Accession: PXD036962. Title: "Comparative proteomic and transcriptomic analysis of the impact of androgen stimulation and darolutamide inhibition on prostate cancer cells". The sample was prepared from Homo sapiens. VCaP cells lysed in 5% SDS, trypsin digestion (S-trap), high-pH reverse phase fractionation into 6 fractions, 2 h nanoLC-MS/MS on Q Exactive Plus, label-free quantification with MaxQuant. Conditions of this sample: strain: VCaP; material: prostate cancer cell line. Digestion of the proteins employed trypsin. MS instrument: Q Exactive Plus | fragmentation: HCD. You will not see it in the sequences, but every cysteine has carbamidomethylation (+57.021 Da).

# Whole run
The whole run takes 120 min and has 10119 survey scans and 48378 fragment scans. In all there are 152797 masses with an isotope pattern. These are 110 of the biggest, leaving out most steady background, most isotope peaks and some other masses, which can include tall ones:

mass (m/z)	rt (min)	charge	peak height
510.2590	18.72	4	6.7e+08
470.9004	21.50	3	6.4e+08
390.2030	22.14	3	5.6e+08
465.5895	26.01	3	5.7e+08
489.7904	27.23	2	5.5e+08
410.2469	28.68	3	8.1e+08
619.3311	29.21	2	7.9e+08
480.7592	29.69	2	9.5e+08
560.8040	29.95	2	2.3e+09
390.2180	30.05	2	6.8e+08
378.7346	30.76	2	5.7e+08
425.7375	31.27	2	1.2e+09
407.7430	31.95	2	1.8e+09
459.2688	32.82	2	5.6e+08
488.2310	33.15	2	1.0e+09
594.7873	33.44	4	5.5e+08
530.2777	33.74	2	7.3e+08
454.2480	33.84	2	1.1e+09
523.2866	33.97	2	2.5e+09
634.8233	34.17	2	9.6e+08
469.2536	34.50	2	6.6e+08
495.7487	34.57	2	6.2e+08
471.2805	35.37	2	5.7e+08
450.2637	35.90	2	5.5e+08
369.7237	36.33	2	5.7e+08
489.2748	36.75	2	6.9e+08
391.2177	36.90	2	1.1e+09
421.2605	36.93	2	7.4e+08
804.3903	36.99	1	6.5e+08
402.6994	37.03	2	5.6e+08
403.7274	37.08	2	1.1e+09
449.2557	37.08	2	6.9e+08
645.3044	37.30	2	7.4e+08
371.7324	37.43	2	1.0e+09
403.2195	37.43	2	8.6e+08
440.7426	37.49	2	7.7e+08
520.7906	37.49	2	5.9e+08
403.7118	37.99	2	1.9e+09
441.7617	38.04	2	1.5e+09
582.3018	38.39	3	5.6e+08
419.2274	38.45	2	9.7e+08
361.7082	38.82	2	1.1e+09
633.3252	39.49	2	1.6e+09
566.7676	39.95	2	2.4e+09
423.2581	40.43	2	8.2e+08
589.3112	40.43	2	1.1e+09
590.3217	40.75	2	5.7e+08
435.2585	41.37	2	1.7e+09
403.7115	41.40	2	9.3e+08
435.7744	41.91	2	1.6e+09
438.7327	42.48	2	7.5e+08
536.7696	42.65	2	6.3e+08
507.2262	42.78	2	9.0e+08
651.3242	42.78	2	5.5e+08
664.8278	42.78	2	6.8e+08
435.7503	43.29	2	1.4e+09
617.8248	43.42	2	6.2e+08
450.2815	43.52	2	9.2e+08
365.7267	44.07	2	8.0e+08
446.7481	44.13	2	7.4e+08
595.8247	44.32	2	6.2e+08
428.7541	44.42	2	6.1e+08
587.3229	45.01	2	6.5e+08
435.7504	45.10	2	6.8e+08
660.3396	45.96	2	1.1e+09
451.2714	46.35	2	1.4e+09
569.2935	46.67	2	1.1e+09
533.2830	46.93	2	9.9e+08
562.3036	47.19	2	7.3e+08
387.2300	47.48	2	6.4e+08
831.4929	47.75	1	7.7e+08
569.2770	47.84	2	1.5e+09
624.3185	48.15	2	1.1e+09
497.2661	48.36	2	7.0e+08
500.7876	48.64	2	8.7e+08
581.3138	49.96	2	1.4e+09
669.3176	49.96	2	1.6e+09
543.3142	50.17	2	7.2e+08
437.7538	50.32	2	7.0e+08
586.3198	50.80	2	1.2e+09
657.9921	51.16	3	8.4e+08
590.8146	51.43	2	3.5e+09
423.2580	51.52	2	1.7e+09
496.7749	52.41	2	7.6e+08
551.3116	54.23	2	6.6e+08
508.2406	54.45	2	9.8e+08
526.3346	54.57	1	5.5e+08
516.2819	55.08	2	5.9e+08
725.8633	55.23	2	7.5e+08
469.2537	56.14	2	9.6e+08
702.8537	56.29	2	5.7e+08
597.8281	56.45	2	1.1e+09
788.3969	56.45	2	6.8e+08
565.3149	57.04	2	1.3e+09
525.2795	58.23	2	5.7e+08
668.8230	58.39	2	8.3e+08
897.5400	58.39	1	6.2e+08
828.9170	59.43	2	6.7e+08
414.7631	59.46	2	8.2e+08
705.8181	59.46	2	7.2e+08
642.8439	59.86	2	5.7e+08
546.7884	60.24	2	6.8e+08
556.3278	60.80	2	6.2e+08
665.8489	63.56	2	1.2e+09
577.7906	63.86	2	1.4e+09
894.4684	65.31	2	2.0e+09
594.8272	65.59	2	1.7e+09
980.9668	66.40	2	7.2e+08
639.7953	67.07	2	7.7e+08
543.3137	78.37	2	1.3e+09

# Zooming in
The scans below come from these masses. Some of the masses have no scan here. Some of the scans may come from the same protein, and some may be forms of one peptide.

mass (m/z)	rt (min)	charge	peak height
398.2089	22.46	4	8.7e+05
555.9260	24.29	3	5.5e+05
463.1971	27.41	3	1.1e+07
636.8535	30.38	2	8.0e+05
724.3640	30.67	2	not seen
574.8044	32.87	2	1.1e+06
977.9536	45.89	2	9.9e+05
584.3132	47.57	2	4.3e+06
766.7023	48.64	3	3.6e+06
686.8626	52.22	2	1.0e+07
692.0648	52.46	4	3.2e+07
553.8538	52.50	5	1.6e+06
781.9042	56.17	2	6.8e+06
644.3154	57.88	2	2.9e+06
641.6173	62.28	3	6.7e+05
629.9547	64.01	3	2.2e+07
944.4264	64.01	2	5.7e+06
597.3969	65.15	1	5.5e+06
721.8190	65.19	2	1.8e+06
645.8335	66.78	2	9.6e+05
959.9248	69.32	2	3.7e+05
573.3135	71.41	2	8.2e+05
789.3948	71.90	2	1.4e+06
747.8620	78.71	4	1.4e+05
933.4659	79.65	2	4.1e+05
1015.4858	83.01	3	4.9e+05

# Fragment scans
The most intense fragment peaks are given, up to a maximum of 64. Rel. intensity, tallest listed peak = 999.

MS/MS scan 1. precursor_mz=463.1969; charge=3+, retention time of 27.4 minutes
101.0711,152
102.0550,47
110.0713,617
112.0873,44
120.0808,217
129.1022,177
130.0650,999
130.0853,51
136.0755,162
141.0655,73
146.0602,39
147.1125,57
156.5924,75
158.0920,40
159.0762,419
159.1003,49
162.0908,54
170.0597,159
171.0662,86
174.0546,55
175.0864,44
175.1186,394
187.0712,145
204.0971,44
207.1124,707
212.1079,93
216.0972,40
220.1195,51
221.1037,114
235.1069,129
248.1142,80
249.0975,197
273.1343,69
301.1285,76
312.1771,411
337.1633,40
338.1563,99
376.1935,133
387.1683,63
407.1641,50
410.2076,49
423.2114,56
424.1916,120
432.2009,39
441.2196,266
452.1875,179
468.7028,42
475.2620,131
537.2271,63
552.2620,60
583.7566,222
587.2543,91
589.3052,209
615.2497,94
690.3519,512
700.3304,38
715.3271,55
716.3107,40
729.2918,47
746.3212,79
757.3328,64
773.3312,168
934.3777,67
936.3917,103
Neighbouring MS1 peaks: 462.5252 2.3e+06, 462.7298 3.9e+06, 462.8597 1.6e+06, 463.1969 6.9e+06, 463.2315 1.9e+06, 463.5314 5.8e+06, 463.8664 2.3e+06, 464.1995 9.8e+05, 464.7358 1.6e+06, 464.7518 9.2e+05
Fragment assignments:
ion	m/z
y1 +R	175.1186
y2 +H	312.1771
y2 2+	156.5924
y3 +E	441.2196
y5 +GW[Dioxidation]	716.3107
y6 +G	773.3312
y6 2+	387.1683
y7 +Y	936.3917
y7 2+	468.7028
y8 2+ +H	537.2271
b2 +DA	187.0712
b4 +QH	452.1875
b5 +Y	615.2497
b7 +GG	729.2918
y1-NH3	158.0920
y3-H2O	423.2114
y3-NH3	424.1916
y3-H2O 2+	212.1079
a2	159.0762
a5	587.2543
internal AQH	337.1633
imm(Q)	101.0711
imm(E)	102.0550
imm(H)	110.0713
imm(R-NH3)	112.0873
imm(Y)	136.0755
Suggested sequence: DAQHYGGW[Dioxidation]EHR 90%
Protein: Neutral alpha-glucosidase AB (GANAB, Q14697)

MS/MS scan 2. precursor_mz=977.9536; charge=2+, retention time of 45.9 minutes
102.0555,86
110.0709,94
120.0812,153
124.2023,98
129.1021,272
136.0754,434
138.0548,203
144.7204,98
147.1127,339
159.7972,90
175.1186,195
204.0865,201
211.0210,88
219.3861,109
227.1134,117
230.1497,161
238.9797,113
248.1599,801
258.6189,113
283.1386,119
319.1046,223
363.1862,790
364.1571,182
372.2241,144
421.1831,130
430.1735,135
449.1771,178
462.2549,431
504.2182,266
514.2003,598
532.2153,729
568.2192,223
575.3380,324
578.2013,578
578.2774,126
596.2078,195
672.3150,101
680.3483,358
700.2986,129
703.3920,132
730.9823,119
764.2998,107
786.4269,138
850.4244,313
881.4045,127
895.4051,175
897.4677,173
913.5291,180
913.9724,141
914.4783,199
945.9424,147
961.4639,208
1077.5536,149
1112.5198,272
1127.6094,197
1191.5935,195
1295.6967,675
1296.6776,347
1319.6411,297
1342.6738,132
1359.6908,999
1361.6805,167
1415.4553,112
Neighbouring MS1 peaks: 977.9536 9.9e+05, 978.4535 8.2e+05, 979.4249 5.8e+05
Fragment assignments:
ion	m/z
y1 +K	147.1127
y2 +T	248.1599
y3 +D	363.1862
y4 +V	462.2549
y5 +L	575.3380
y6 +Q	703.3920
y7 +M[Oxidation]	850.4244
y9 +VQ	1077.5536
y10 +N	1191.5935
y12 +PA	1359.6908
y12 2+	680.3483
b6	449.1771
b7 +M[Oxidation]	596.2078
b9 +PA	764.2998
y1-H2O	129.1021
y2-H2O	230.1497
y8-NH3	961.4639
y10-CH4SO	1127.6094
y12-CH4SO	1295.6967
y12-NH3	1342.6738
b7-CH4SO	532.2153
b7-H2O	578.2013
b9-CH4SO	700.2986
a6	421.1831
a7	568.2192
internal PAN	283.1386
internal GGGM[Oxidation]	319.1046
internal M[Oxidation]PAN	430.1735
imm(Y)	136.0754
Suggested sequence: GGYGGGM[Oxidation]PANVQM[Oxidation]QLVDTK 99%
Protein: CDC42 small effector protein 2 (CDC42SE2, Q9NRR3)

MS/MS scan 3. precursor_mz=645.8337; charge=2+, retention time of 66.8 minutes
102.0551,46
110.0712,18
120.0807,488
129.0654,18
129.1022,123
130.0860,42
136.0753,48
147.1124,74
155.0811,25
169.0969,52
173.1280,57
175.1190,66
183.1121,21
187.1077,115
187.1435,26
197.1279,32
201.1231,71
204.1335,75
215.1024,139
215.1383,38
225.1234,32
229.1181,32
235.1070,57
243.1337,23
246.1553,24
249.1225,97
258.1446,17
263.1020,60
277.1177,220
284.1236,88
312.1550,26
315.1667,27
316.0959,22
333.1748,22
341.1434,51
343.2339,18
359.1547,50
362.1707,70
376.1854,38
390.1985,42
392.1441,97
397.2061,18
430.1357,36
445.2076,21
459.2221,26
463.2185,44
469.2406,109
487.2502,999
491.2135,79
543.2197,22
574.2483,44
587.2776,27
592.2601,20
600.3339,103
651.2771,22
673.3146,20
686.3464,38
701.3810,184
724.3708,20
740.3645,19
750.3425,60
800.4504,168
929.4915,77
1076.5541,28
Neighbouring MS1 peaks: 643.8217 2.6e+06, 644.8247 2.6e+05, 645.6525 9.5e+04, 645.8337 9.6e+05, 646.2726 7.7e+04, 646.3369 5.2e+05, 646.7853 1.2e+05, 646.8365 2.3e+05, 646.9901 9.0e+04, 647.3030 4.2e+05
Fragment assignments:
ion	m/z
y1 +K	147.1124
y2 +G	204.1335
y3 +E	333.1748
y4 +G	390.1985
y5 +P	487.2502
y6 +I	600.3339
y7 +T	701.3810
y8 +V	800.4504
y9 +E	929.4915
y10 +F	1076.5541
b2 +VD	215.1024
b3 +F	362.1707
b4 +E	491.2135
y1-H2O	129.1022
y1-NH3	130.0860
y3-H2O	315.1667
y5-H2O	469.2406
b6-H2O	673.3146
a2	187.1077
a4	463.2185
internal PG	155.0811
internal VT-CO	173.1280
internal VT-H2O	183.1121
internal TI-CO	187.1435
internal TI-H2O	197.1279
internal VT	201.1231
internal TI	215.1383
internal EV	229.1181
internal DF-CO	235.1070
internal FE-CO	249.1225
internal DF	263.1020
internal FE	277.1177
internal PGE	284.1236
internal PGEG	341.1434
internal FEV	376.1854
internal DFE	392.1441
internal IPGE	397.2061
imm(E)	102.0551
imm(F)	120.0807
Suggested sequence: VDFEVTIPGEGK 99%
Protein: Protein argonaute-1 (AGO1, Q9UL18)

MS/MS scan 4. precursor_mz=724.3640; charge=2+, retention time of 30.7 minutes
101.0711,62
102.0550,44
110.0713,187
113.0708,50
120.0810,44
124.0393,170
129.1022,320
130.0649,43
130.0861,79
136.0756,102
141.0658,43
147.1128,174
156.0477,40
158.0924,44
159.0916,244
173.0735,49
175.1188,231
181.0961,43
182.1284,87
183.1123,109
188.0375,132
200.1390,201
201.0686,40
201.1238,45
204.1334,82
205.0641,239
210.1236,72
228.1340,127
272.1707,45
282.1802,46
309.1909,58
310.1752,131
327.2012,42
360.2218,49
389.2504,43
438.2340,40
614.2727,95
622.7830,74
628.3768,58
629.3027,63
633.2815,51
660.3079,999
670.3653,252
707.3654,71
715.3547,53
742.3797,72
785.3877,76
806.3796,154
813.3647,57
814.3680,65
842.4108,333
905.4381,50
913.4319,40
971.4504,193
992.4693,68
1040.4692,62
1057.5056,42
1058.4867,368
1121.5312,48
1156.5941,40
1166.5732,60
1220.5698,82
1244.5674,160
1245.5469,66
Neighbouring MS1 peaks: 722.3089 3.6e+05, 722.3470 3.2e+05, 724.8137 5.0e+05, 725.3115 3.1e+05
Fragment assignments:
ion	m/z
y1 +K	147.1128
y2 +G	204.1334
y4 +GV	360.2218
y8	806.3796
y9 +V	905.4381
y10 +S	992.4693
y11 +E	1121.5312
y12 +V	1220.5698
b2 +QV	228.1340
b3 +V	327.2012
y1-H2O	129.1022
y1-NH3	130.0861
y8-CH4SO	742.3797
y12-CH4SO	1156.5941
b2-H2O	210.1236
b3-H2O	309.1909
b3-NH3	310.1752
b4-H2O	438.2340
a1	101.0711
a2	200.1390
prec-H2O 2+	715.3547
imm(E)	102.0550
Suggested sequence: QVVESVGNQM[Oxidation]GVGK 99%
Protein: Serine/threonine-protein kinase RIO2 (RIOK2, Q9BVS4)

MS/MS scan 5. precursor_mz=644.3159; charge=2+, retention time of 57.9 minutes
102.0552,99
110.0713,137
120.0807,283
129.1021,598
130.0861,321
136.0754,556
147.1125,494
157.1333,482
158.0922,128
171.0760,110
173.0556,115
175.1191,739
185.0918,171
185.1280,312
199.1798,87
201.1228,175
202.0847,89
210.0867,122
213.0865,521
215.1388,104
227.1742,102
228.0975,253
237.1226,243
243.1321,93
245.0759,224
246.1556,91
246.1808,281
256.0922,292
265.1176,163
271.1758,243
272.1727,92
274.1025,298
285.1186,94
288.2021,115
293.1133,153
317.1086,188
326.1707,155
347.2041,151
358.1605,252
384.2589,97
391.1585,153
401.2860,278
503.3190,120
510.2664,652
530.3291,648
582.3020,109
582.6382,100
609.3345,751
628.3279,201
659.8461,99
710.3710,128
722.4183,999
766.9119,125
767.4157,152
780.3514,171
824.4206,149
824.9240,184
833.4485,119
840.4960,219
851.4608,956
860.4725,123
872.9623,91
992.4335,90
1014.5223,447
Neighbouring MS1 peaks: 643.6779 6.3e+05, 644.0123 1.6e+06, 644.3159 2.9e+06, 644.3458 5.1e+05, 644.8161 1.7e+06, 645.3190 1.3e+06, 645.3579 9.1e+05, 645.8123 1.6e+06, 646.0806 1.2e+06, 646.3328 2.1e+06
Fragment assignments:
ion	m/z
y1 +R	175.1191
y2 +A	246.1556
y3 +T	347.2041
y4 +Y	510.2664
y5 +V	609.3345
y6 +L	722.4183
y7 +E	851.4608
y8 +Y	1014.5223
b2 +N[Deamidated]G	173.0556
b3 +T	274.1025
y1-NH3	158.0922
y7-H2O	833.4485
b3-H2O	256.0922
imm(E)	102.0552
imm(Y)	136.0754
Suggested sequence: N[Deamidated]GTYELVYTAR 98%
Protein: Tripartite motif-containing protein 3 (TRIM3, O75382)

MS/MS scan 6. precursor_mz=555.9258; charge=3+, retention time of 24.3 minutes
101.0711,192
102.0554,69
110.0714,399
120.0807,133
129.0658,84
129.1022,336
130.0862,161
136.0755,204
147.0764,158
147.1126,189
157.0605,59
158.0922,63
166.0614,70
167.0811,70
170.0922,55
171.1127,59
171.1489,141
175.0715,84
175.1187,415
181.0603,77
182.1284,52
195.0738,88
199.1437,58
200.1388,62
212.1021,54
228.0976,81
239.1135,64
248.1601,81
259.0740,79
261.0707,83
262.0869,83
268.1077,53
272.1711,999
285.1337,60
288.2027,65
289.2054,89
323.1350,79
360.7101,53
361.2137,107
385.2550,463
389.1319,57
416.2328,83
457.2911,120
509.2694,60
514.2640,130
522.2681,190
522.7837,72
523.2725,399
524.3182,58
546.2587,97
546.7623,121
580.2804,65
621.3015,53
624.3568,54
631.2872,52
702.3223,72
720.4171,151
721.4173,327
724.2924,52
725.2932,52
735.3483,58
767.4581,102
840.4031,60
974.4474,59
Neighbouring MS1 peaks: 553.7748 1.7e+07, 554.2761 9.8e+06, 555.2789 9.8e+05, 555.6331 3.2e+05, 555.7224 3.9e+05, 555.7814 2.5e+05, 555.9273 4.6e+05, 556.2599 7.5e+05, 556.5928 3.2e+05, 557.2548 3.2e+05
Fragment assignments:
ion	m/z
y1 +K	147.1126
y2 +T	248.1601
y4 +NF	509.2694
y8	974.4474
b2 +SS	175.0715
y1-H2O	129.1022
y1-NH3	130.0862
y12-NH3 2+	702.3223
b2-H2O	157.0605
b3-H2O	228.0976
a2	147.0764
imm(H)	110.0714
imm(F)	120.0807
imm(Y)	136.0755
Suggested sequence: SSAAHTHSNTYNFTK 90%
Protein: Adenomatous polyposis coli protein (APC, P25054)

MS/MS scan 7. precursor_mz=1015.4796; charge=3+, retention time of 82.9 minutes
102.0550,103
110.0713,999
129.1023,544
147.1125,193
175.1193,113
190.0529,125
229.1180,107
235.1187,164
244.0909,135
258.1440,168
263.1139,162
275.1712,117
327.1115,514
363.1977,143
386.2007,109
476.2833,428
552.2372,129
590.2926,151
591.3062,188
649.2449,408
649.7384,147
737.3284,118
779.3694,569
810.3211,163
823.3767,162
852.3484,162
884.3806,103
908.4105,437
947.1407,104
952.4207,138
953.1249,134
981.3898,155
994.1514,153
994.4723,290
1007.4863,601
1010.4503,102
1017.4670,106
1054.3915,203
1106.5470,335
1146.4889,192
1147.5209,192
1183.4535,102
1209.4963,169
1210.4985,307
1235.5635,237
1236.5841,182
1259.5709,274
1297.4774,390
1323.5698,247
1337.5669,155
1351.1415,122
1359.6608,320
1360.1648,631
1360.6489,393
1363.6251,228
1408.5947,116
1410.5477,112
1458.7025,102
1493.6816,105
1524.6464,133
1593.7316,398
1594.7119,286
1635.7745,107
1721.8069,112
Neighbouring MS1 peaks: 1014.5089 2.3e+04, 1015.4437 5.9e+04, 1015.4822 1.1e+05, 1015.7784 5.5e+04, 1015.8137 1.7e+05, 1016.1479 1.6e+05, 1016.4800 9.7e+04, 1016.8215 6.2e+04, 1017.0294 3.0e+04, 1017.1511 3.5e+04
Fragment assignments:
ion	m/z
y1 +R	175.1193
y3 +ST	363.1977
y4 +I	476.2833
y5 +D	591.3062
y7 +GM	779.3694
y8 +E	908.4105
y9 +V	1007.4863
y10 +V	1106.5470
y12 +QE	1363.6251
y14 +TE	1593.7316
y15 +K	1721.8069
y24 2+	1359.6608
b1 +[Acetyl]-M[Oxidation]	190.0529
b2 +H	327.1115
b7	823.3767
b8 +E	952.4207
b10 +EE	1210.4985
b11 +I	1323.5698
y24-NH3 2+	1351.1415
b2-CH4SO	263.1139
b9-CH4SO	1017.4670
b17-H2O 2+	1010.4503
internal EV	229.1180
internal HP	235.1187
imm(E)	102.0550
imm(H)	110.0713
y24 2+ isotope	1360.1648
Suggested sequence: [Acetyl]-M[Oxidation]HPQSLAEEEIKTEQEVVEGMDISTR 99%
Protein: Isoform 5 of MYND-type zinc finger-containing chromatin reader ZMYND8 (ZMYND8, Q9ULU4-5) (or a close relative)

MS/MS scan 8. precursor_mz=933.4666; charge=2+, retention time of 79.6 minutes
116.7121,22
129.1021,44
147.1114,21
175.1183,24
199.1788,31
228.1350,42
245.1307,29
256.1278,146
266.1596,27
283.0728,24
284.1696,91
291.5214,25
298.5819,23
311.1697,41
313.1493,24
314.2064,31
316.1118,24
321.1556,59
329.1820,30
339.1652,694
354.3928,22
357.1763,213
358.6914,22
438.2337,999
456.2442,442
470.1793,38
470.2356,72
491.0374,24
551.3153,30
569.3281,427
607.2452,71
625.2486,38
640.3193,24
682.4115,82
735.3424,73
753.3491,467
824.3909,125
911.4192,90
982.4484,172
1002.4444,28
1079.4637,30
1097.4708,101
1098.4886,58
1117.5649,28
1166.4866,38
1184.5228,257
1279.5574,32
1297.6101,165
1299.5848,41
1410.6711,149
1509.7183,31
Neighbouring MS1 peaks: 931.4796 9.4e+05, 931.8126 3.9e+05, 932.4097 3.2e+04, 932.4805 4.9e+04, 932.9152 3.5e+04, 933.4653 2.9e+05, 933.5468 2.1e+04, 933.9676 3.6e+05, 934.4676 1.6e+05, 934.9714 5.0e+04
Fragment assignments:
ion	m/z
y1 +K	147.1114
y2 +H	284.1696
y4 +GE	470.2356
y7 +PGE	753.3491
y8 +A	824.3909
y9 +S	911.4192
y10 +A	982.4484
y11 +D	1097.4708
y12 +S	1184.5228
y13 +L	1297.6101
y14 +I	1410.6711
b2 +[Formyl]-NL	256.1278
b3 +T	357.1763
b4 +V	456.2442
b5 +I	569.3281
b6 +L	682.4115
y1-H2O	129.1021
y2-H2O	266.1596
y7-H2O	735.3424
y11-H2O	1079.4637
y12-H2O	1166.4866
b3-H2O	339.1652
b4-H2O	438.2337
b5-H2O	551.3153
a2	228.1350
a3	329.1820
internal SAPG	313.1493
internal LTV	314.2064
internal EGE	316.1118
internal PGEGEH	607.2452
Suggested sequence: [Formyl]-NLTVILSDASAPGEGEHK 90%
Protein: 5'-3' exoribonuclease 2 (XRN2, Q9H0D6)

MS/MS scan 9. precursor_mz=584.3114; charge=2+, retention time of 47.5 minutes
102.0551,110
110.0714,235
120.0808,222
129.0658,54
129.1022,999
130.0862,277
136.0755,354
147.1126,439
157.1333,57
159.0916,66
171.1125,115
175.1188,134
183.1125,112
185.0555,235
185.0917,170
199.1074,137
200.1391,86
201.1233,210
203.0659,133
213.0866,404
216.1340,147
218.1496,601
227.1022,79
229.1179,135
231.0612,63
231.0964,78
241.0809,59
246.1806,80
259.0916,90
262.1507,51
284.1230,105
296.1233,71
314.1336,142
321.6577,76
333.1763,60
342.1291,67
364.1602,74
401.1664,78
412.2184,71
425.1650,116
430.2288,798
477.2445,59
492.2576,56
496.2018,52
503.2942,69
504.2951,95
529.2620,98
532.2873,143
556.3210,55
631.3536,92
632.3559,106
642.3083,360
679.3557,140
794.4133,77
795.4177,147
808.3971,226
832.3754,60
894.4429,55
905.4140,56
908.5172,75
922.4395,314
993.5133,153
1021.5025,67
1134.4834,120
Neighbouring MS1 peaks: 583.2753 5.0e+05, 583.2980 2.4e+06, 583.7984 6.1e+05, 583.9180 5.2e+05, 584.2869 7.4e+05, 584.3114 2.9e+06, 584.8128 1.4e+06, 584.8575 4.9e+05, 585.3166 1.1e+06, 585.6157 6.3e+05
Fragment assignments:
ion	m/z
y1 +K	147.1126
y2 +V	246.1806
b4	532.2873
b5 +F	679.3557
b6 +E	808.3971
b7 +N	922.4395
b8 +V	1021.5025
y1-H2O	129.1022
y1-NH3	130.0862
b7-NH3	905.4140
a4	504.2951
a7	894.4429
a8	993.5133
imm(E)	102.0551
imm(F)	120.0808
Suggested sequence: REFVFENVK 99%
Protein: Inositol polyphosphate 5-phosphatase OCRL (OCRL, Q01968)

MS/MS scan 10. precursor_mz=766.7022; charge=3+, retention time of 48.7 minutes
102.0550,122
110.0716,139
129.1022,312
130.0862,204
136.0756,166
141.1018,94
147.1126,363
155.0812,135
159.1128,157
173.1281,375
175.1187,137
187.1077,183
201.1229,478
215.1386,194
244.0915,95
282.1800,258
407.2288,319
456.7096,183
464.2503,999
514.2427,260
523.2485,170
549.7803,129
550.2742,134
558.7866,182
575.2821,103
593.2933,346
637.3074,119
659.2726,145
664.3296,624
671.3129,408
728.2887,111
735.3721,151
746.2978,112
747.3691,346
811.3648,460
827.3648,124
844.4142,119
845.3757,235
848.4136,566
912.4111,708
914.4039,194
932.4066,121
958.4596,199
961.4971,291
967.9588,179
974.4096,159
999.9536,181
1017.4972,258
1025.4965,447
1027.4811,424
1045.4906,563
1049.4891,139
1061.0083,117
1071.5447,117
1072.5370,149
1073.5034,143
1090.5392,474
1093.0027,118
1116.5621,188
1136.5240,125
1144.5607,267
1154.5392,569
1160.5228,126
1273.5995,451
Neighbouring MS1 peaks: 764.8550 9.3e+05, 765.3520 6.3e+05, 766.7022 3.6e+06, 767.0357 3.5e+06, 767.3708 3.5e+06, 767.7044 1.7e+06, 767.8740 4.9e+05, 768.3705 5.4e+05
Fragment assignments:
ion	m/z
y1 +K	147.1126
y3 +PY	407.2288
y4 +G	464.2503
y5 +E	593.2933
y6 +A	664.3296
y7 +M[Oxidation]	811.3648
y8 +T	912.4111
y8 2+	456.7096
y9 +L	1025.4965
y10 +E	1154.5392
y18 2+	999.9536
y19 2+ +V	1049.4891
y20 2+ +S	1093.0027
b2 +LS	201.1229
b8	844.4142
b9 +N	958.4596
b10 +S	1045.4906
b10 2+	523.2485
b11 +V	1144.5607
b12 +E	1273.5995
b12 2+	637.3074
y1-H2O	129.1022
y1-NH3	130.0862
y5-H2O	575.2821
y7-CH4SO	747.3691
y8-CH4SO	848.4136
y9-CH4SO	961.4971
y10-CH4SO	1090.5392
y10-H2O	1136.5240
y18-CH4SO 2+	967.9588
y20-CH4SO 2+	1061.0083
b3-H2O	282.1800
b10-H2O	1027.4811
b10-H2O 2+	514.2427
a2	173.1281
a10	1017.4972
a11	1116.5621
internal GP	155.0812
internal SV-CO	159.1128
internal SV	187.1077
internal LT	215.1386
internal EN	244.0915
imm(E)	102.0550
imm(Y)	136.0756
Suggested sequence: LSVSGRDENSVELTM[Oxidation]AEGPYK 99%
Protein: Neutral alpha-glucosidase AB (GANAB, Q14697)

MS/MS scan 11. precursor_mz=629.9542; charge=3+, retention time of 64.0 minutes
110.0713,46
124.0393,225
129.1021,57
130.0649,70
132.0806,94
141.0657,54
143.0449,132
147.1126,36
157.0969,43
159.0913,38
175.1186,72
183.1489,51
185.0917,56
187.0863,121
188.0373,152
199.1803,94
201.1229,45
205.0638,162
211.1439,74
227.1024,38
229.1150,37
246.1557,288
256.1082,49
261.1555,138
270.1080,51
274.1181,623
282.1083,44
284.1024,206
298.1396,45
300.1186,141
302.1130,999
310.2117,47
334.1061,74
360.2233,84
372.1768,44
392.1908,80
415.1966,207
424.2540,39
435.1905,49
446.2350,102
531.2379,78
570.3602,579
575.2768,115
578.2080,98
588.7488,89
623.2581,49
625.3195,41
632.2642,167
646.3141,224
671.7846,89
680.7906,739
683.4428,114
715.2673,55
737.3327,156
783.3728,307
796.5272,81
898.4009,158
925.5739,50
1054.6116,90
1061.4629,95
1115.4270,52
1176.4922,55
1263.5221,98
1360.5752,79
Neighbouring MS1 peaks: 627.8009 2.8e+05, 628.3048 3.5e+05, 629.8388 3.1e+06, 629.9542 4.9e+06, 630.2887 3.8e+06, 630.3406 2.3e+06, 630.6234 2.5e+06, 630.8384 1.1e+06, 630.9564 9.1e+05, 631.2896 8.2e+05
Fragment assignments:
ion	m/z
y1 +R	175.1186
y2 +A	246.1557
y4 +AE	446.2350
y5 +E	575.2768
y6 +A	646.3141
y7 +H	783.3728
y7 2+	392.1908
y8 +D	898.4009
y9 +Y	1061.4629
y9 2+	531.2379
y10 +D	1176.4922
y10 2+	588.7488
y11 +S	1263.5221
y11 2+	632.2642
y12 +P	1360.5752
y12 2+	680.7906
y13 2+ +L	737.3327
b2 +DW	302.1130
b3 +I	415.1966
y11-H2O 2+	623.2581
y12-H2O 2+	671.7846
b2-H2O	284.1024
a2	274.1181
internal PS-CO	157.0969
internal LP-CO	183.1489
internal PS	185.0917
internal LP	211.1439
internal PSD-H2O	282.1083
internal PSD	300.1186
internal PSDYD	578.2080
internal PSDYDH	715.2673
imm(H)	110.0713
imm(W)	159.0913
Suggested sequence: DWILPSDYDHAEAEAR 99%
Protein: Calumenin (CALU, O43852)

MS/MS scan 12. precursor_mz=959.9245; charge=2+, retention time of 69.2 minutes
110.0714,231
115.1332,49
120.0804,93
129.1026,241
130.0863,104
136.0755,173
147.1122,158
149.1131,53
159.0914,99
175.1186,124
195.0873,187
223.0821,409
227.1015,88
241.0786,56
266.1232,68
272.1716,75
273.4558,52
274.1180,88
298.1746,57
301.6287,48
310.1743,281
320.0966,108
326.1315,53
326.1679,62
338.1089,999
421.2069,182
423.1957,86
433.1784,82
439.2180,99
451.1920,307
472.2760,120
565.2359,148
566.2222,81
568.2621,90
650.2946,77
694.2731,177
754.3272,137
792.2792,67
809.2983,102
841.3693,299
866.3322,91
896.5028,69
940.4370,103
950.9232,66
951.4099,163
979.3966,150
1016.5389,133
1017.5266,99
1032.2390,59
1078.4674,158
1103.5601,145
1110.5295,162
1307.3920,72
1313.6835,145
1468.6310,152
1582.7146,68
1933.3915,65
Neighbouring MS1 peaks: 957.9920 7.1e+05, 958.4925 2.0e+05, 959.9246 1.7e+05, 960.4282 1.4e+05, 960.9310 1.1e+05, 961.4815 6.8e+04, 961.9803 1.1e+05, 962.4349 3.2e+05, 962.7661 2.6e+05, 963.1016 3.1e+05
Fragment assignments:
ion	m/z
y1 +K	147.1122
y2 +Y	310.1743
y3 +E	439.2180
y4 +E	568.2621
y5 +W	754.3272
y6 +S	841.3693
y7 +V	940.4370
y9 +GL	1110.5295
y12 +NED	1468.6310
b2 +[Formyl]-GH	223.0821
b3 +D	338.1089
b4 +L	451.1920
b5 +N	565.2359
b6 +E	694.2731
b7 +D	809.2983
b8 +G	866.3322
b9 +L	979.3966
b10 +V	1078.4674
y1-H2O	129.1026
y1-NH3	130.0863
y3-H2O	421.2069
b3-H2O	320.0966
b4-H2O	433.1784
b7-NH3	792.2792
a2	195.0873
a4	423.1957
prec-H2O 2+	950.9232
prec-NH3 2+	951.4099
internal SW	274.1180
imm(H)	110.0714
imm(Y)	136.0755
imm(W)	159.0914
Suggested sequence: [Formyl]-GHDLNEDGLVSWEEYK 85%; alternatively none of these 15%
Protein: Calumenin (CALU, O43852)

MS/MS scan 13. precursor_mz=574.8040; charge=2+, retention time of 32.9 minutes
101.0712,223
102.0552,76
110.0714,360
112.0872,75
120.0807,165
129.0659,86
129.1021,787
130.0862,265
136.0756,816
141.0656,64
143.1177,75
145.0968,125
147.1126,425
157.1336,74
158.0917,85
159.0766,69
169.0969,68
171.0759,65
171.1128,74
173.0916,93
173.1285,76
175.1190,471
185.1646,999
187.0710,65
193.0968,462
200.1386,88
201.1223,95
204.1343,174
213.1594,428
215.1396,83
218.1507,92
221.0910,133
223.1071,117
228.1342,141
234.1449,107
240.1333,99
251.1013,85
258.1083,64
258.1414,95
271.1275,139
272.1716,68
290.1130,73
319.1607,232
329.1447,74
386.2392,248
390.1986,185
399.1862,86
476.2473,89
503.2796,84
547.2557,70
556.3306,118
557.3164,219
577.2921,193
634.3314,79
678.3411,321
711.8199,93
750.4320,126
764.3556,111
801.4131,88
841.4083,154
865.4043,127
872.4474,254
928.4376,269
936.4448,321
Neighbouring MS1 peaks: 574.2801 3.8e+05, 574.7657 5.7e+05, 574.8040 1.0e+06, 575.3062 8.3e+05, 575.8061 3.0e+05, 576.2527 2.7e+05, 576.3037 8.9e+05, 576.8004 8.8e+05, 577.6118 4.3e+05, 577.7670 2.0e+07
Fragment assignments:
ion	m/z
y1 +K	147.1126
y2 +G	204.1343
y3 +N[Deamidated]	319.1607
y4 +A	390.1986
y5 +I	503.2796
y7 +NM[Oxidation]	764.3556
y8 +T	865.4043
y9 +A	936.4448
b2 +LV	213.1594
y1-H2O	129.1021
y1-NH3	130.0862
y8-CH4SO	801.4131
y9-CH4SO	872.4474
b9-NH3	928.4376
a2	185.1646
Suggested sequence: LVATNM[Oxidation]IAN[Deamidated]GK 99%
Protein: WD repeat-containing protein 11 (WDR11, Q9BZH6)

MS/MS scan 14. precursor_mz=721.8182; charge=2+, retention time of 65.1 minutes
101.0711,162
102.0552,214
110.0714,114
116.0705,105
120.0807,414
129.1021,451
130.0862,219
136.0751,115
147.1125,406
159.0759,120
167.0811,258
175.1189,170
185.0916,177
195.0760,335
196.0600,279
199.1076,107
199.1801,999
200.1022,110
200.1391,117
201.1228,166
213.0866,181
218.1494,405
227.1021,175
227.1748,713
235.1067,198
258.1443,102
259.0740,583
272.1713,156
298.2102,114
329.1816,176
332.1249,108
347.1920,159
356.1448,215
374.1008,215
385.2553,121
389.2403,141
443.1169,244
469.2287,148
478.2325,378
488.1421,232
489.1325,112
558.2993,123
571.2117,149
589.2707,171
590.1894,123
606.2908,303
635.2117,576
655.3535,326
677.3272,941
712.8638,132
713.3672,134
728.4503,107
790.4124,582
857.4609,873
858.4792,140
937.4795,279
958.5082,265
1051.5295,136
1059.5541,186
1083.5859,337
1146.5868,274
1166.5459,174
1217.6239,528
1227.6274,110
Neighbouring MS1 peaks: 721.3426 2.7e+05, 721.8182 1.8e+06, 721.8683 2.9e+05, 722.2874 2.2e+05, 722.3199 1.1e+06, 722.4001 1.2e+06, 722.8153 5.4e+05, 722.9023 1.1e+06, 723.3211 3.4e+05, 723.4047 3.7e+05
Fragment assignments:
ion	m/z
y1 +K	147.1125
y2 +A	218.1494
y3 +E	347.1920
y4 +M	478.2325
y5 +Q	606.2908
y6 +A	677.3272
y7 +L	790.4124
y8 +F	937.4795
y9 +N	1051.5295
y10 +D	1166.5459
y1-H2O	129.1021
y1-NH3	130.0862
y2-H2O	200.1391
y2-NH3	201.1228
y3-H2O	329.1816
b2-CH4SO	213.0866
b2-H2O	259.0740
b3-H2O	374.1008
b4-H2O	488.1421
b4-NH3	489.1325
b5-H2O	635.2117
a1	102.0552
internal AQ	200.1022
internal MEA	332.1249
imm(Q)	101.0711
imm(F)	120.0807
Suggested sequence: EM[Oxidation]DNFLAQMEAK 99%
Protein: DnaJ homolog subfamily C member 9 (DNAJC9, Q8WXX5)
Probable second peptide in the scan: LLASTTPEEILEK/2 at m/z 722.40, with b2 227.1748, b3 298.2102, y3 389.2403, y7 857.4609, y8 958.5082, y9 1059.5541, y10 1146.5868, y11 1217.6239

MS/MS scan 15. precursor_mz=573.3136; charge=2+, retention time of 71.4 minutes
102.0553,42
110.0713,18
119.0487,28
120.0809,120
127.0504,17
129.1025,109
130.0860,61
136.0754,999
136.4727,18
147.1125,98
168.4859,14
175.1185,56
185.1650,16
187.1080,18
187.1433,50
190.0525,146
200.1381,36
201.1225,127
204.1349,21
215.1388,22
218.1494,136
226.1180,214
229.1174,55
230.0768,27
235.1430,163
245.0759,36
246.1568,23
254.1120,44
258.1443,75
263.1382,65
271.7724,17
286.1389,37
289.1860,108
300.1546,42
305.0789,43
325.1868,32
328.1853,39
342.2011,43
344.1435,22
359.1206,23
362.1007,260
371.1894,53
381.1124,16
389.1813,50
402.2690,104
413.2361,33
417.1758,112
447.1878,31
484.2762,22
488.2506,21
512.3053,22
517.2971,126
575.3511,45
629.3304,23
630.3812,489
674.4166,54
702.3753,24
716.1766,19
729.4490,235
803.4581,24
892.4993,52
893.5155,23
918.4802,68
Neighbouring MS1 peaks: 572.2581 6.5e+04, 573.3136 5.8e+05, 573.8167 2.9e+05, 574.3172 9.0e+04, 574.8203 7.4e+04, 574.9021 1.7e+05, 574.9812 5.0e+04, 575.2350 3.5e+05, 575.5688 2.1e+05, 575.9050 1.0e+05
Fragment assignments:
ion	m/z
y1 +K	147.1125
y2 +A	218.1494
y3 +A	289.1860
y4 +L	402.2690
y5 +D	517.2971
y6 +L	630.3812
y7 +V	729.4490
b3 +D[Dehydrated]GV	254.1120
b4 +Y	417.1758
b6 +VL	629.3304
y1-H2O	129.1025
y1-NH3	130.0860
y2-H2O	200.1381
y2-NH3	201.1225
a2	127.0504
a3	226.1180
a4	389.1813
internal LD	229.1174
internal VY-CO	235.1430
internal VY	263.1382
internal DLA	300.1546
internal VLD	328.1853
internal LDL	342.2011
internal DLAA	371.1894
internal LDLA	413.2361
imm(Y)	136.0754
Suggested sequence: D[Dehydrated]GVYVLDLAAK 85%; alternatively none of these 15%
Protein: ATP-citrate synthase (ACLY, P53396)

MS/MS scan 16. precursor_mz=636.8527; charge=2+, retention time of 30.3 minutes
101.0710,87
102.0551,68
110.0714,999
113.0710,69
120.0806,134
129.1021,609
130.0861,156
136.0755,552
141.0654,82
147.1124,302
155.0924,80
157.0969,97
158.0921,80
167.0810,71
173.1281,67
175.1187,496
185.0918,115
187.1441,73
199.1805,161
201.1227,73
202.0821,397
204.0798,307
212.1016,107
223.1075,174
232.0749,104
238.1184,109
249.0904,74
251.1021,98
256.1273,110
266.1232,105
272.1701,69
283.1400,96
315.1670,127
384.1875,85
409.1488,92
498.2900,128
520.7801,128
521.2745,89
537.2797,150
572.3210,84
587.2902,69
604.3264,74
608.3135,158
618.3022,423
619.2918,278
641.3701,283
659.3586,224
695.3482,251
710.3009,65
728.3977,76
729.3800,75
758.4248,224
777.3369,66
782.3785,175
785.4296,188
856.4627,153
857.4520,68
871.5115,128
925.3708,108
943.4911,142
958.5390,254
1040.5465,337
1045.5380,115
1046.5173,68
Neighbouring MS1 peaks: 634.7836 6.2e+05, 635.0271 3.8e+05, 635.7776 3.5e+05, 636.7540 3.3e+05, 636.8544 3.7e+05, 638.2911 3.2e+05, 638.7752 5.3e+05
Fragment assignments:
ion	m/z
y1 +R	175.1187
y5	659.3586
y6 +V	758.4248
y7 +L	871.5115
y8 +S	958.5390
b2 +SN	202.0821
b3 +L	315.1670
b7	728.3977
b8 +Q	856.4627
y1-NH3	158.0921
b4-H2O	384.1875
imm(Q)	101.0710
Suggested sequence: SNLSLVNQNKR 99%
Protein: Zinc finger protein 613 (ZNF613, Q6PF04)

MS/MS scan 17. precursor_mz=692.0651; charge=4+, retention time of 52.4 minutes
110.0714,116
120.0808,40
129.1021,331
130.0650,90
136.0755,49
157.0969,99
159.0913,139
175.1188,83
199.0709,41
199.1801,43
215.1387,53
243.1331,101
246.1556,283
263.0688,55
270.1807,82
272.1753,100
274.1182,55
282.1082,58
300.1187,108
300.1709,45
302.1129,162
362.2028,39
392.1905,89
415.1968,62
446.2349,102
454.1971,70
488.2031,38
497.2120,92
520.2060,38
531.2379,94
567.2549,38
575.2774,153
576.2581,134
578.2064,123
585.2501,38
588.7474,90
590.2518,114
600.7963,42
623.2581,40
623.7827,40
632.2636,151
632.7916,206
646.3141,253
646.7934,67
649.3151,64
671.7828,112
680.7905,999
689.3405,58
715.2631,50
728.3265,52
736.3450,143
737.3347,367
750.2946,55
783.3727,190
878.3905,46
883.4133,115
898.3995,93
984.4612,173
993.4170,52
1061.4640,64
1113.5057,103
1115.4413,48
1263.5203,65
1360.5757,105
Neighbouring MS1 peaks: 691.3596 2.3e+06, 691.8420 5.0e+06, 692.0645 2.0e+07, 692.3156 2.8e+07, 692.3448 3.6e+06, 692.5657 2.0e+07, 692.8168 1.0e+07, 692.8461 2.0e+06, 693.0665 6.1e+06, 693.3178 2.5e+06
Compared with scan 11, the neutral mass is about 877.39 Da heavier. Shared peaks include that scan's y9, y9 2+, y10 2+, y11, y11 2+, y12, y12 2+ and y13 2+.
Fragment assignments:
ion	m/z
y1 +R	175.1188
y2 +A	246.1556
y4 +AE	446.2349
y5 +E	575.2774
y6 +A	646.3141
y7 +H	783.3727
y7 2+	392.1905
y8 +D	898.3995
y9 +Y	1061.4640
y9 2+	531.2379
y10 2+ +D	588.7474
y11 +S	1263.5203
y11 2+	632.2636
y12 +P	1360.5757
y12 2+	680.7905
y12 3+	454.1971
y13 2+ +L	737.3347
b2 +M[Oxidation]D	263.0688
b4 +KE	520.2060
b6 +ET	750.2946
b7 +K	878.3905
b8 +D	993.4170
b8 2+	497.2120
b9 2+ +W	590.2518
b10 2+ +I	646.7934
y11-H2O 2+	623.2581
y12-H2O 2+	671.7828
y13-H2O 2+	728.3265
b2-CH4SO	199.0709
b5-CH4SO	585.2501
b8-H2O 2+	488.2031
internal WI-CO	272.1753
internal DW-CO	274.1182
internal PSD-H2O	282.1082
internal PSD	300.1187
internal WI	300.1709
internal DW	302.1129
internal DWI	415.1968
internal PSDYD	578.2064
internal PSDYDH	715.2631
imm(H)	110.0714
imm(Y)	136.0755
imm(W)	159.0913
Suggested sequence: M[Oxidation]DKEETKDWILPSDYDHAEAEAR 99%
Protein: Calumenin (CALU, O43852)

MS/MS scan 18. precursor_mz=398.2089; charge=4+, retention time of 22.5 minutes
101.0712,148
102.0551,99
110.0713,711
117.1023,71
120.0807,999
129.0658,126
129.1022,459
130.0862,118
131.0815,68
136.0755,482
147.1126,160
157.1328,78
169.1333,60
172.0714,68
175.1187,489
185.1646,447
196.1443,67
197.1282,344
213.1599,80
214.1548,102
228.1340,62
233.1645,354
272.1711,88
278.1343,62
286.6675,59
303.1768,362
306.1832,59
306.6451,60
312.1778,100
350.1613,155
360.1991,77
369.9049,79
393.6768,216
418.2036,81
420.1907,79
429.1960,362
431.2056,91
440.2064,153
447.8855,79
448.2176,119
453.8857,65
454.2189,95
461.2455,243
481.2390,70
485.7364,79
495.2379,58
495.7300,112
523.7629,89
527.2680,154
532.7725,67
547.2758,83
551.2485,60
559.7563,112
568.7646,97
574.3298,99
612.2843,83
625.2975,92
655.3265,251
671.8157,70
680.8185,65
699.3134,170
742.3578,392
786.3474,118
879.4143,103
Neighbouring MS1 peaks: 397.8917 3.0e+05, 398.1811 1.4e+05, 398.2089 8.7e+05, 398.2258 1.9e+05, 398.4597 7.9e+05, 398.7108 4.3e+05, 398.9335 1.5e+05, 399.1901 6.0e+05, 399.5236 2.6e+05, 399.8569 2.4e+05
Fragment assignments:
ion	m/z
y1 +R	175.1187
y2 +H	312.1778
y4 +SQ	527.2680
y6 +GA	655.3265
y7 +S	742.3578
y8 +H	879.4143
y10 2+ +EQ	568.7646
y11 2+ +I	625.2975
b2 +IV	213.1599
y8-H2O 2+	431.2056
y9-H2O 2+	495.2379
y9-NH3 2+	495.7300
y10-H2O 2+	559.7563
y12-NH3 2+	680.8185
b10-NH3 2+	523.7629
a2	185.1646
imm(Q)	101.0712
imm(E)	102.0551
imm(H)	110.0713
Suggested sequence: IVQIEQHSGASQHR 99%
Protein: Intermembrane lipid transfer protein VPS13B (VPS13B, Q7Z7G8)

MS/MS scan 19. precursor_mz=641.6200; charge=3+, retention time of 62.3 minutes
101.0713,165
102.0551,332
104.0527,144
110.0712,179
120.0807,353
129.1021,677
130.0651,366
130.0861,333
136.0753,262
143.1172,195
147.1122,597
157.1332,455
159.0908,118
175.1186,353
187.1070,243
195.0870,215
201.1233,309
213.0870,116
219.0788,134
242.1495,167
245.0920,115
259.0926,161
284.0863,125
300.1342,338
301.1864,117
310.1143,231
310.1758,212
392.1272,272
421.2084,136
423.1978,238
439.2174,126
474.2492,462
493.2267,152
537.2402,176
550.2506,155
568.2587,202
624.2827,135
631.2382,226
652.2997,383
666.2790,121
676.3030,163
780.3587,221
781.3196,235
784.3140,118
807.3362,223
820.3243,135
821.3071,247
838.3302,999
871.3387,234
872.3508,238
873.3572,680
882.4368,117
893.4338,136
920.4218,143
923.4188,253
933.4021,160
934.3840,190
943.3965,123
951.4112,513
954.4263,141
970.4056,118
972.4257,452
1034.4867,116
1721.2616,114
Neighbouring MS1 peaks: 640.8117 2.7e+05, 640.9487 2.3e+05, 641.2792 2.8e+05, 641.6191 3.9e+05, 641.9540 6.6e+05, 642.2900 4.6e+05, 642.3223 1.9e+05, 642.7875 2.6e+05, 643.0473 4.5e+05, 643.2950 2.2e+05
Compared with scan 12, this peptide measures about 4.00 Da heavier. Shared peaks include scan 12's y1, y2, y3 and y4.
Fragment assignments:
ion	m/z
y1 +K	147.1122
y2 +Y	310.1758
y3 +E	439.2174
y4 +E	568.2587
y6 +SW[Dioxidation]	873.3572
y7 +V	972.4257
y15 2+	933.4021
b2 +GH	195.0870
b3 +D	310.1143
b4 +L	423.1978
b5 +N	537.2402
b6 +E	666.2790
b8 +DG	838.3302
b9 +L	951.4112
b14 2+	807.3362
y1-H2O	129.1021
y1-NH3	130.0861
y3-H2O	421.2084
y4-H2O	550.2506
y7-H2O	954.4263
b8-H2O	820.3243
b8-NH3	821.3071
b9-NH3	934.3840
a9	923.4188
internal VS	187.1070
internal EE	259.0926
imm(E)	102.0551
imm(H)	110.0712
imm(Y)	136.0753
imm(W)	159.0908
Suggested sequence: GHDLNEDGLVSW[Dioxidation]EEYK 90%
Protein: Calumenin (CALU, O43852)

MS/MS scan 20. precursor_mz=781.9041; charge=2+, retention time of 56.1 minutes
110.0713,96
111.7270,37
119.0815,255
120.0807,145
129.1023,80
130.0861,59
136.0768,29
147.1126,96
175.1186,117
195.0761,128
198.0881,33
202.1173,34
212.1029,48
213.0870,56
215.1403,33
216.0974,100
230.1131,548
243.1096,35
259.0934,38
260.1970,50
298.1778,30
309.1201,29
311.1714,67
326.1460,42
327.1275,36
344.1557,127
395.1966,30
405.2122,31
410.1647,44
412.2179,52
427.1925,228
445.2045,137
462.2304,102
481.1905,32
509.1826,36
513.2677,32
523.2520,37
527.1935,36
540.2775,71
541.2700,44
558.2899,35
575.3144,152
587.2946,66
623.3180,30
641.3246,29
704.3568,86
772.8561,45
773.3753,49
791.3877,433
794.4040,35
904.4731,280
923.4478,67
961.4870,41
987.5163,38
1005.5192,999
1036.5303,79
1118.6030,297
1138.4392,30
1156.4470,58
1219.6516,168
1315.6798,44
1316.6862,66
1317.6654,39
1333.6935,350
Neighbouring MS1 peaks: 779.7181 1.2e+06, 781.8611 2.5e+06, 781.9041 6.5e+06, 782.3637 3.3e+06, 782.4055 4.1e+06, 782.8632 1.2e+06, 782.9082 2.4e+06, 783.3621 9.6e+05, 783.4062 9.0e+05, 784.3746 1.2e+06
Fragment assignments:
ion	m/z
y1 +R	175.1186
y3 +TE	405.2122
y4 +G	462.2304
y5 +L	575.3144
y6 +E	704.3568
y7 +S	791.3877
y8 +I	904.4731
y9 +T	1005.5192
y10 +I	1118.6030
y11 +T	1219.6516
y12 +N	1333.6935
b2 +TQ	230.1131
b3 +N	344.1557
b4 +T	445.2045
b5 +I	558.2899
y7-H2O	773.3753
y9-H2O	987.5163
y12-H2O	1315.6798
b2-H2O	212.1029
b2-NH3	213.0870
b3-H2O	326.1460
b3-NH3	327.1275
b4-H2O	427.1925
b5-H2O	540.2775
b6-H2O	641.3246
a2	202.1173
internal NT-H2O	198.0881
internal TI	215.1403
internal NT	216.0974
internal QN	243.1096
y12-H2O isotope	1316.6862
Suggested sequence: TQNTITISELGTER 99%
Protein: Phospholipid-transporting ATPase IC (ATP8B1, O43520)
Probable second peptide in the scan: EEMHLEDSANFIK/2 at m/z 781.86, with y1 147.1126, b2 259.0934, y2 260.1970, b4 527.1935, y7 794.4040, y8 923.4478, y9 1036.5303

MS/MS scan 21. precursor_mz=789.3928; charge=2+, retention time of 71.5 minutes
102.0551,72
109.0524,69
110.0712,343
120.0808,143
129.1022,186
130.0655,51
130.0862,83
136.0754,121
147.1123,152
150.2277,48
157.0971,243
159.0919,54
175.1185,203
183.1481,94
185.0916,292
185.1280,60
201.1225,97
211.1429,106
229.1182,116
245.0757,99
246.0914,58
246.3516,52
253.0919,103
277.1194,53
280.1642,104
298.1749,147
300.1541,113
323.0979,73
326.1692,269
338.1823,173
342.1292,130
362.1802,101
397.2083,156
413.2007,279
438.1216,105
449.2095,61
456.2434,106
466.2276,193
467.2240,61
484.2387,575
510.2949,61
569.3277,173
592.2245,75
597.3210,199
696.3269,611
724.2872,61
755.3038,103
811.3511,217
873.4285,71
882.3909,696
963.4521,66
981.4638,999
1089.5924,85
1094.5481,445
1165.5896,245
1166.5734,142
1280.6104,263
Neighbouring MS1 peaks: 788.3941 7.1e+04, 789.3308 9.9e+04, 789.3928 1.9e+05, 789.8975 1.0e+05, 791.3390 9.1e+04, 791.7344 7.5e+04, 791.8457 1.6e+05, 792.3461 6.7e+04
Fragment assignments:
ion	m/z
y1 +R	175.1185
y2 +Y	338.1823
y3 +E	467.2240
y6 +GTA	696.3269
y7 +D	811.3511
y8 +A	882.3909
y9 +V	981.4638
y10 +I	1094.5481
y11 +A	1165.5896
y12 +D	1280.6104
b2 +SP	185.0916
b3 +L	298.1749
b4 +D	413.2007
b5 +A	484.2387
b6 +I	597.3210
y3-H2O	449.2095
y9-H2O	963.4521
b3-H2O	280.1642
b5-H2O	466.2276
a2	157.0971
a5	456.2434
a6	569.3277
internal PL-CO	183.1481
internal AI	185.1280
internal LD-CO	201.1225
internal PL	211.1429
internal LD	229.1182
internal LDA	300.1541
internal PLD	326.1692
internal PLDA	397.2083
imm(E)	102.0551
imm(Y)	136.0754
Suggested sequence: SPLDAIVADGTAEYR 99%
Protein: Phospholipid-transporting ATPase IC (ATP8B1, O43520)

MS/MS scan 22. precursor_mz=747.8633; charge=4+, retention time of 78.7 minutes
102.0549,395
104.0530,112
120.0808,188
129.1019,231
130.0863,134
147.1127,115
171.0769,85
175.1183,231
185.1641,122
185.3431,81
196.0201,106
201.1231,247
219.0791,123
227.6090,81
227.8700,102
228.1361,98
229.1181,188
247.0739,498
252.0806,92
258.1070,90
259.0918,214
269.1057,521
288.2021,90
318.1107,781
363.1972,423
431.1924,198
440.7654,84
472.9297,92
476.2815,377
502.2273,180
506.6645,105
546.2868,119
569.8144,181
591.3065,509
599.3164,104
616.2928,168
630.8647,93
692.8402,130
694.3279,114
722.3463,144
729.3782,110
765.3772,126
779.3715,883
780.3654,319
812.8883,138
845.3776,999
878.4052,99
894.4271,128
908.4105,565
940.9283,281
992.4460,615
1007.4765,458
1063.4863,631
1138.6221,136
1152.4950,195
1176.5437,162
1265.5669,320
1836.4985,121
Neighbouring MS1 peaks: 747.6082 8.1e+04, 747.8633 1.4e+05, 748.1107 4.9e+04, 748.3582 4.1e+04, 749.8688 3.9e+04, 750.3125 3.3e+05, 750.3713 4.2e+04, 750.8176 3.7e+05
Fragment assignments:
ion	m/z
y1 +R	175.1183
y3 +ST	363.1972
y4 +I	476.2815
y5 +D	591.3065
y6 +M	722.3463
y7 +G	779.3715
y8 +E	908.4105
y9 +V	1007.4765
b2 +MH	269.1057
b6	694.3279
b10	1152.4950
b11 +I	1265.5669
b16 2+	940.9283
internal EGM	318.1107
imm(E)	102.0549
imm(M)	104.0530
Suggested sequence: MHPQSLAEEEIKTEQEVVEGMDISTR as its M+2 isotope 99%
Protein: Isoform 5 of MYND-type zinc finger-containing chromatin reader ZMYND8 (ZMYND8, Q9ULU4-5) (or a close relative)

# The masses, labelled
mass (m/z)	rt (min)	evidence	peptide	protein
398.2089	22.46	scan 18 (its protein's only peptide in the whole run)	IVQIEQHSGASQHR	VPS13B (rests on one peptide)
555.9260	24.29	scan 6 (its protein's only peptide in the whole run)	SSAAHTHSNTYNFTK	APC (rests on one peptide)
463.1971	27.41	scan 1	DAQHYGGW[Dioxidation]EHR	GANAB
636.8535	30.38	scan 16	SNLSLVNQNKR	ZNF613
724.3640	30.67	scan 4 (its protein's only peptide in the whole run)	QVVESVGNQM[Oxidation]GVGK	RIOK2 (rests on one peptide)
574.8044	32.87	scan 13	LVATNM[Oxidation]IAN[Deamidated]GK	WDR11
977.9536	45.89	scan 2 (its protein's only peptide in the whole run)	GGYGGGM[Oxidation]PANVQM[Oxidation]QLVDTK	CDC42SE2 (rests on one peptide)
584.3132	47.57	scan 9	REFVFENVK	OCRL
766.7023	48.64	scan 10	LSVSGRDENSVELTM[Oxidation]AEGPYK	GANAB
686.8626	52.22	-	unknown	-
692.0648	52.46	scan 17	M[Oxidation]DKEETKDWILPSDYDHAEAEAR	CALU
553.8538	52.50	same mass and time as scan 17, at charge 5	M[Oxidation]DKEETKDWILPSDYDHAEAEAR	CALU
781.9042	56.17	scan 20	TQNTITISELGTER	ATP8B1
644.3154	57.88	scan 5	N[Deamidated]GTYELVYTAR	TRIM3
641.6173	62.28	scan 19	GHDLNEDGLVSW[Dioxidation]EEYK	CALU
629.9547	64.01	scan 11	DWILPSDYDHAEAEAR	CALU
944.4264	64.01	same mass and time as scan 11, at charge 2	DWILPSDYDHAEAEAR	CALU
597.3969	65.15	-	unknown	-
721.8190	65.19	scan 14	EM[Oxidation]DNFLAQMEAK	DNAJC9
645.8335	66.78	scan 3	VDFEVTIPGEGK	AGO1
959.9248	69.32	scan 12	[Formyl]-GHDLNEDGLVSWEEYK	CALU
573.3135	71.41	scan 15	D[Dehydrated]GVYVLDLAAK	ACLY
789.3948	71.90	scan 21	SPLDAIVADGTAEYR	ATP8B1
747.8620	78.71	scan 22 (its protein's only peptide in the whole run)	MHPQSLAEEEIKTEQEVVEGMDISTR as its M+2 isotope	ZMYND8 (or a close relative) (rests on one peptide)
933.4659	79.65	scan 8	[Formyl]-NLTVILSDASAPGEGEHK	XRN2
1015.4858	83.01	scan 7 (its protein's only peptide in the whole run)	[Acetyl]-M[Oxidation]HPQSLAEEEIKTEQEVVEGMDISTR	ZMYND8 (or a close relative) (rests on one peptide)

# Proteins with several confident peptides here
- Scans 1 and 10: 2 peptides of Neutral alpha-glucosidase AB (GANAB, Q14697). These scans cover residues 128-148 and 559-569 of its 944 residues.
- Scans 11, 12, 17 and 19: 3 peptides of Calumenin (CALU, O43852). These scans cover residues 115-130 and 249-271 of its 315 residues.
- Scans 20 and 21: 2 peptides of Phospholipid-transporting ATPase IC (ATP8B1, O43520). These scans cover residues 573-586 and 1232-1246 of its 1251 residues.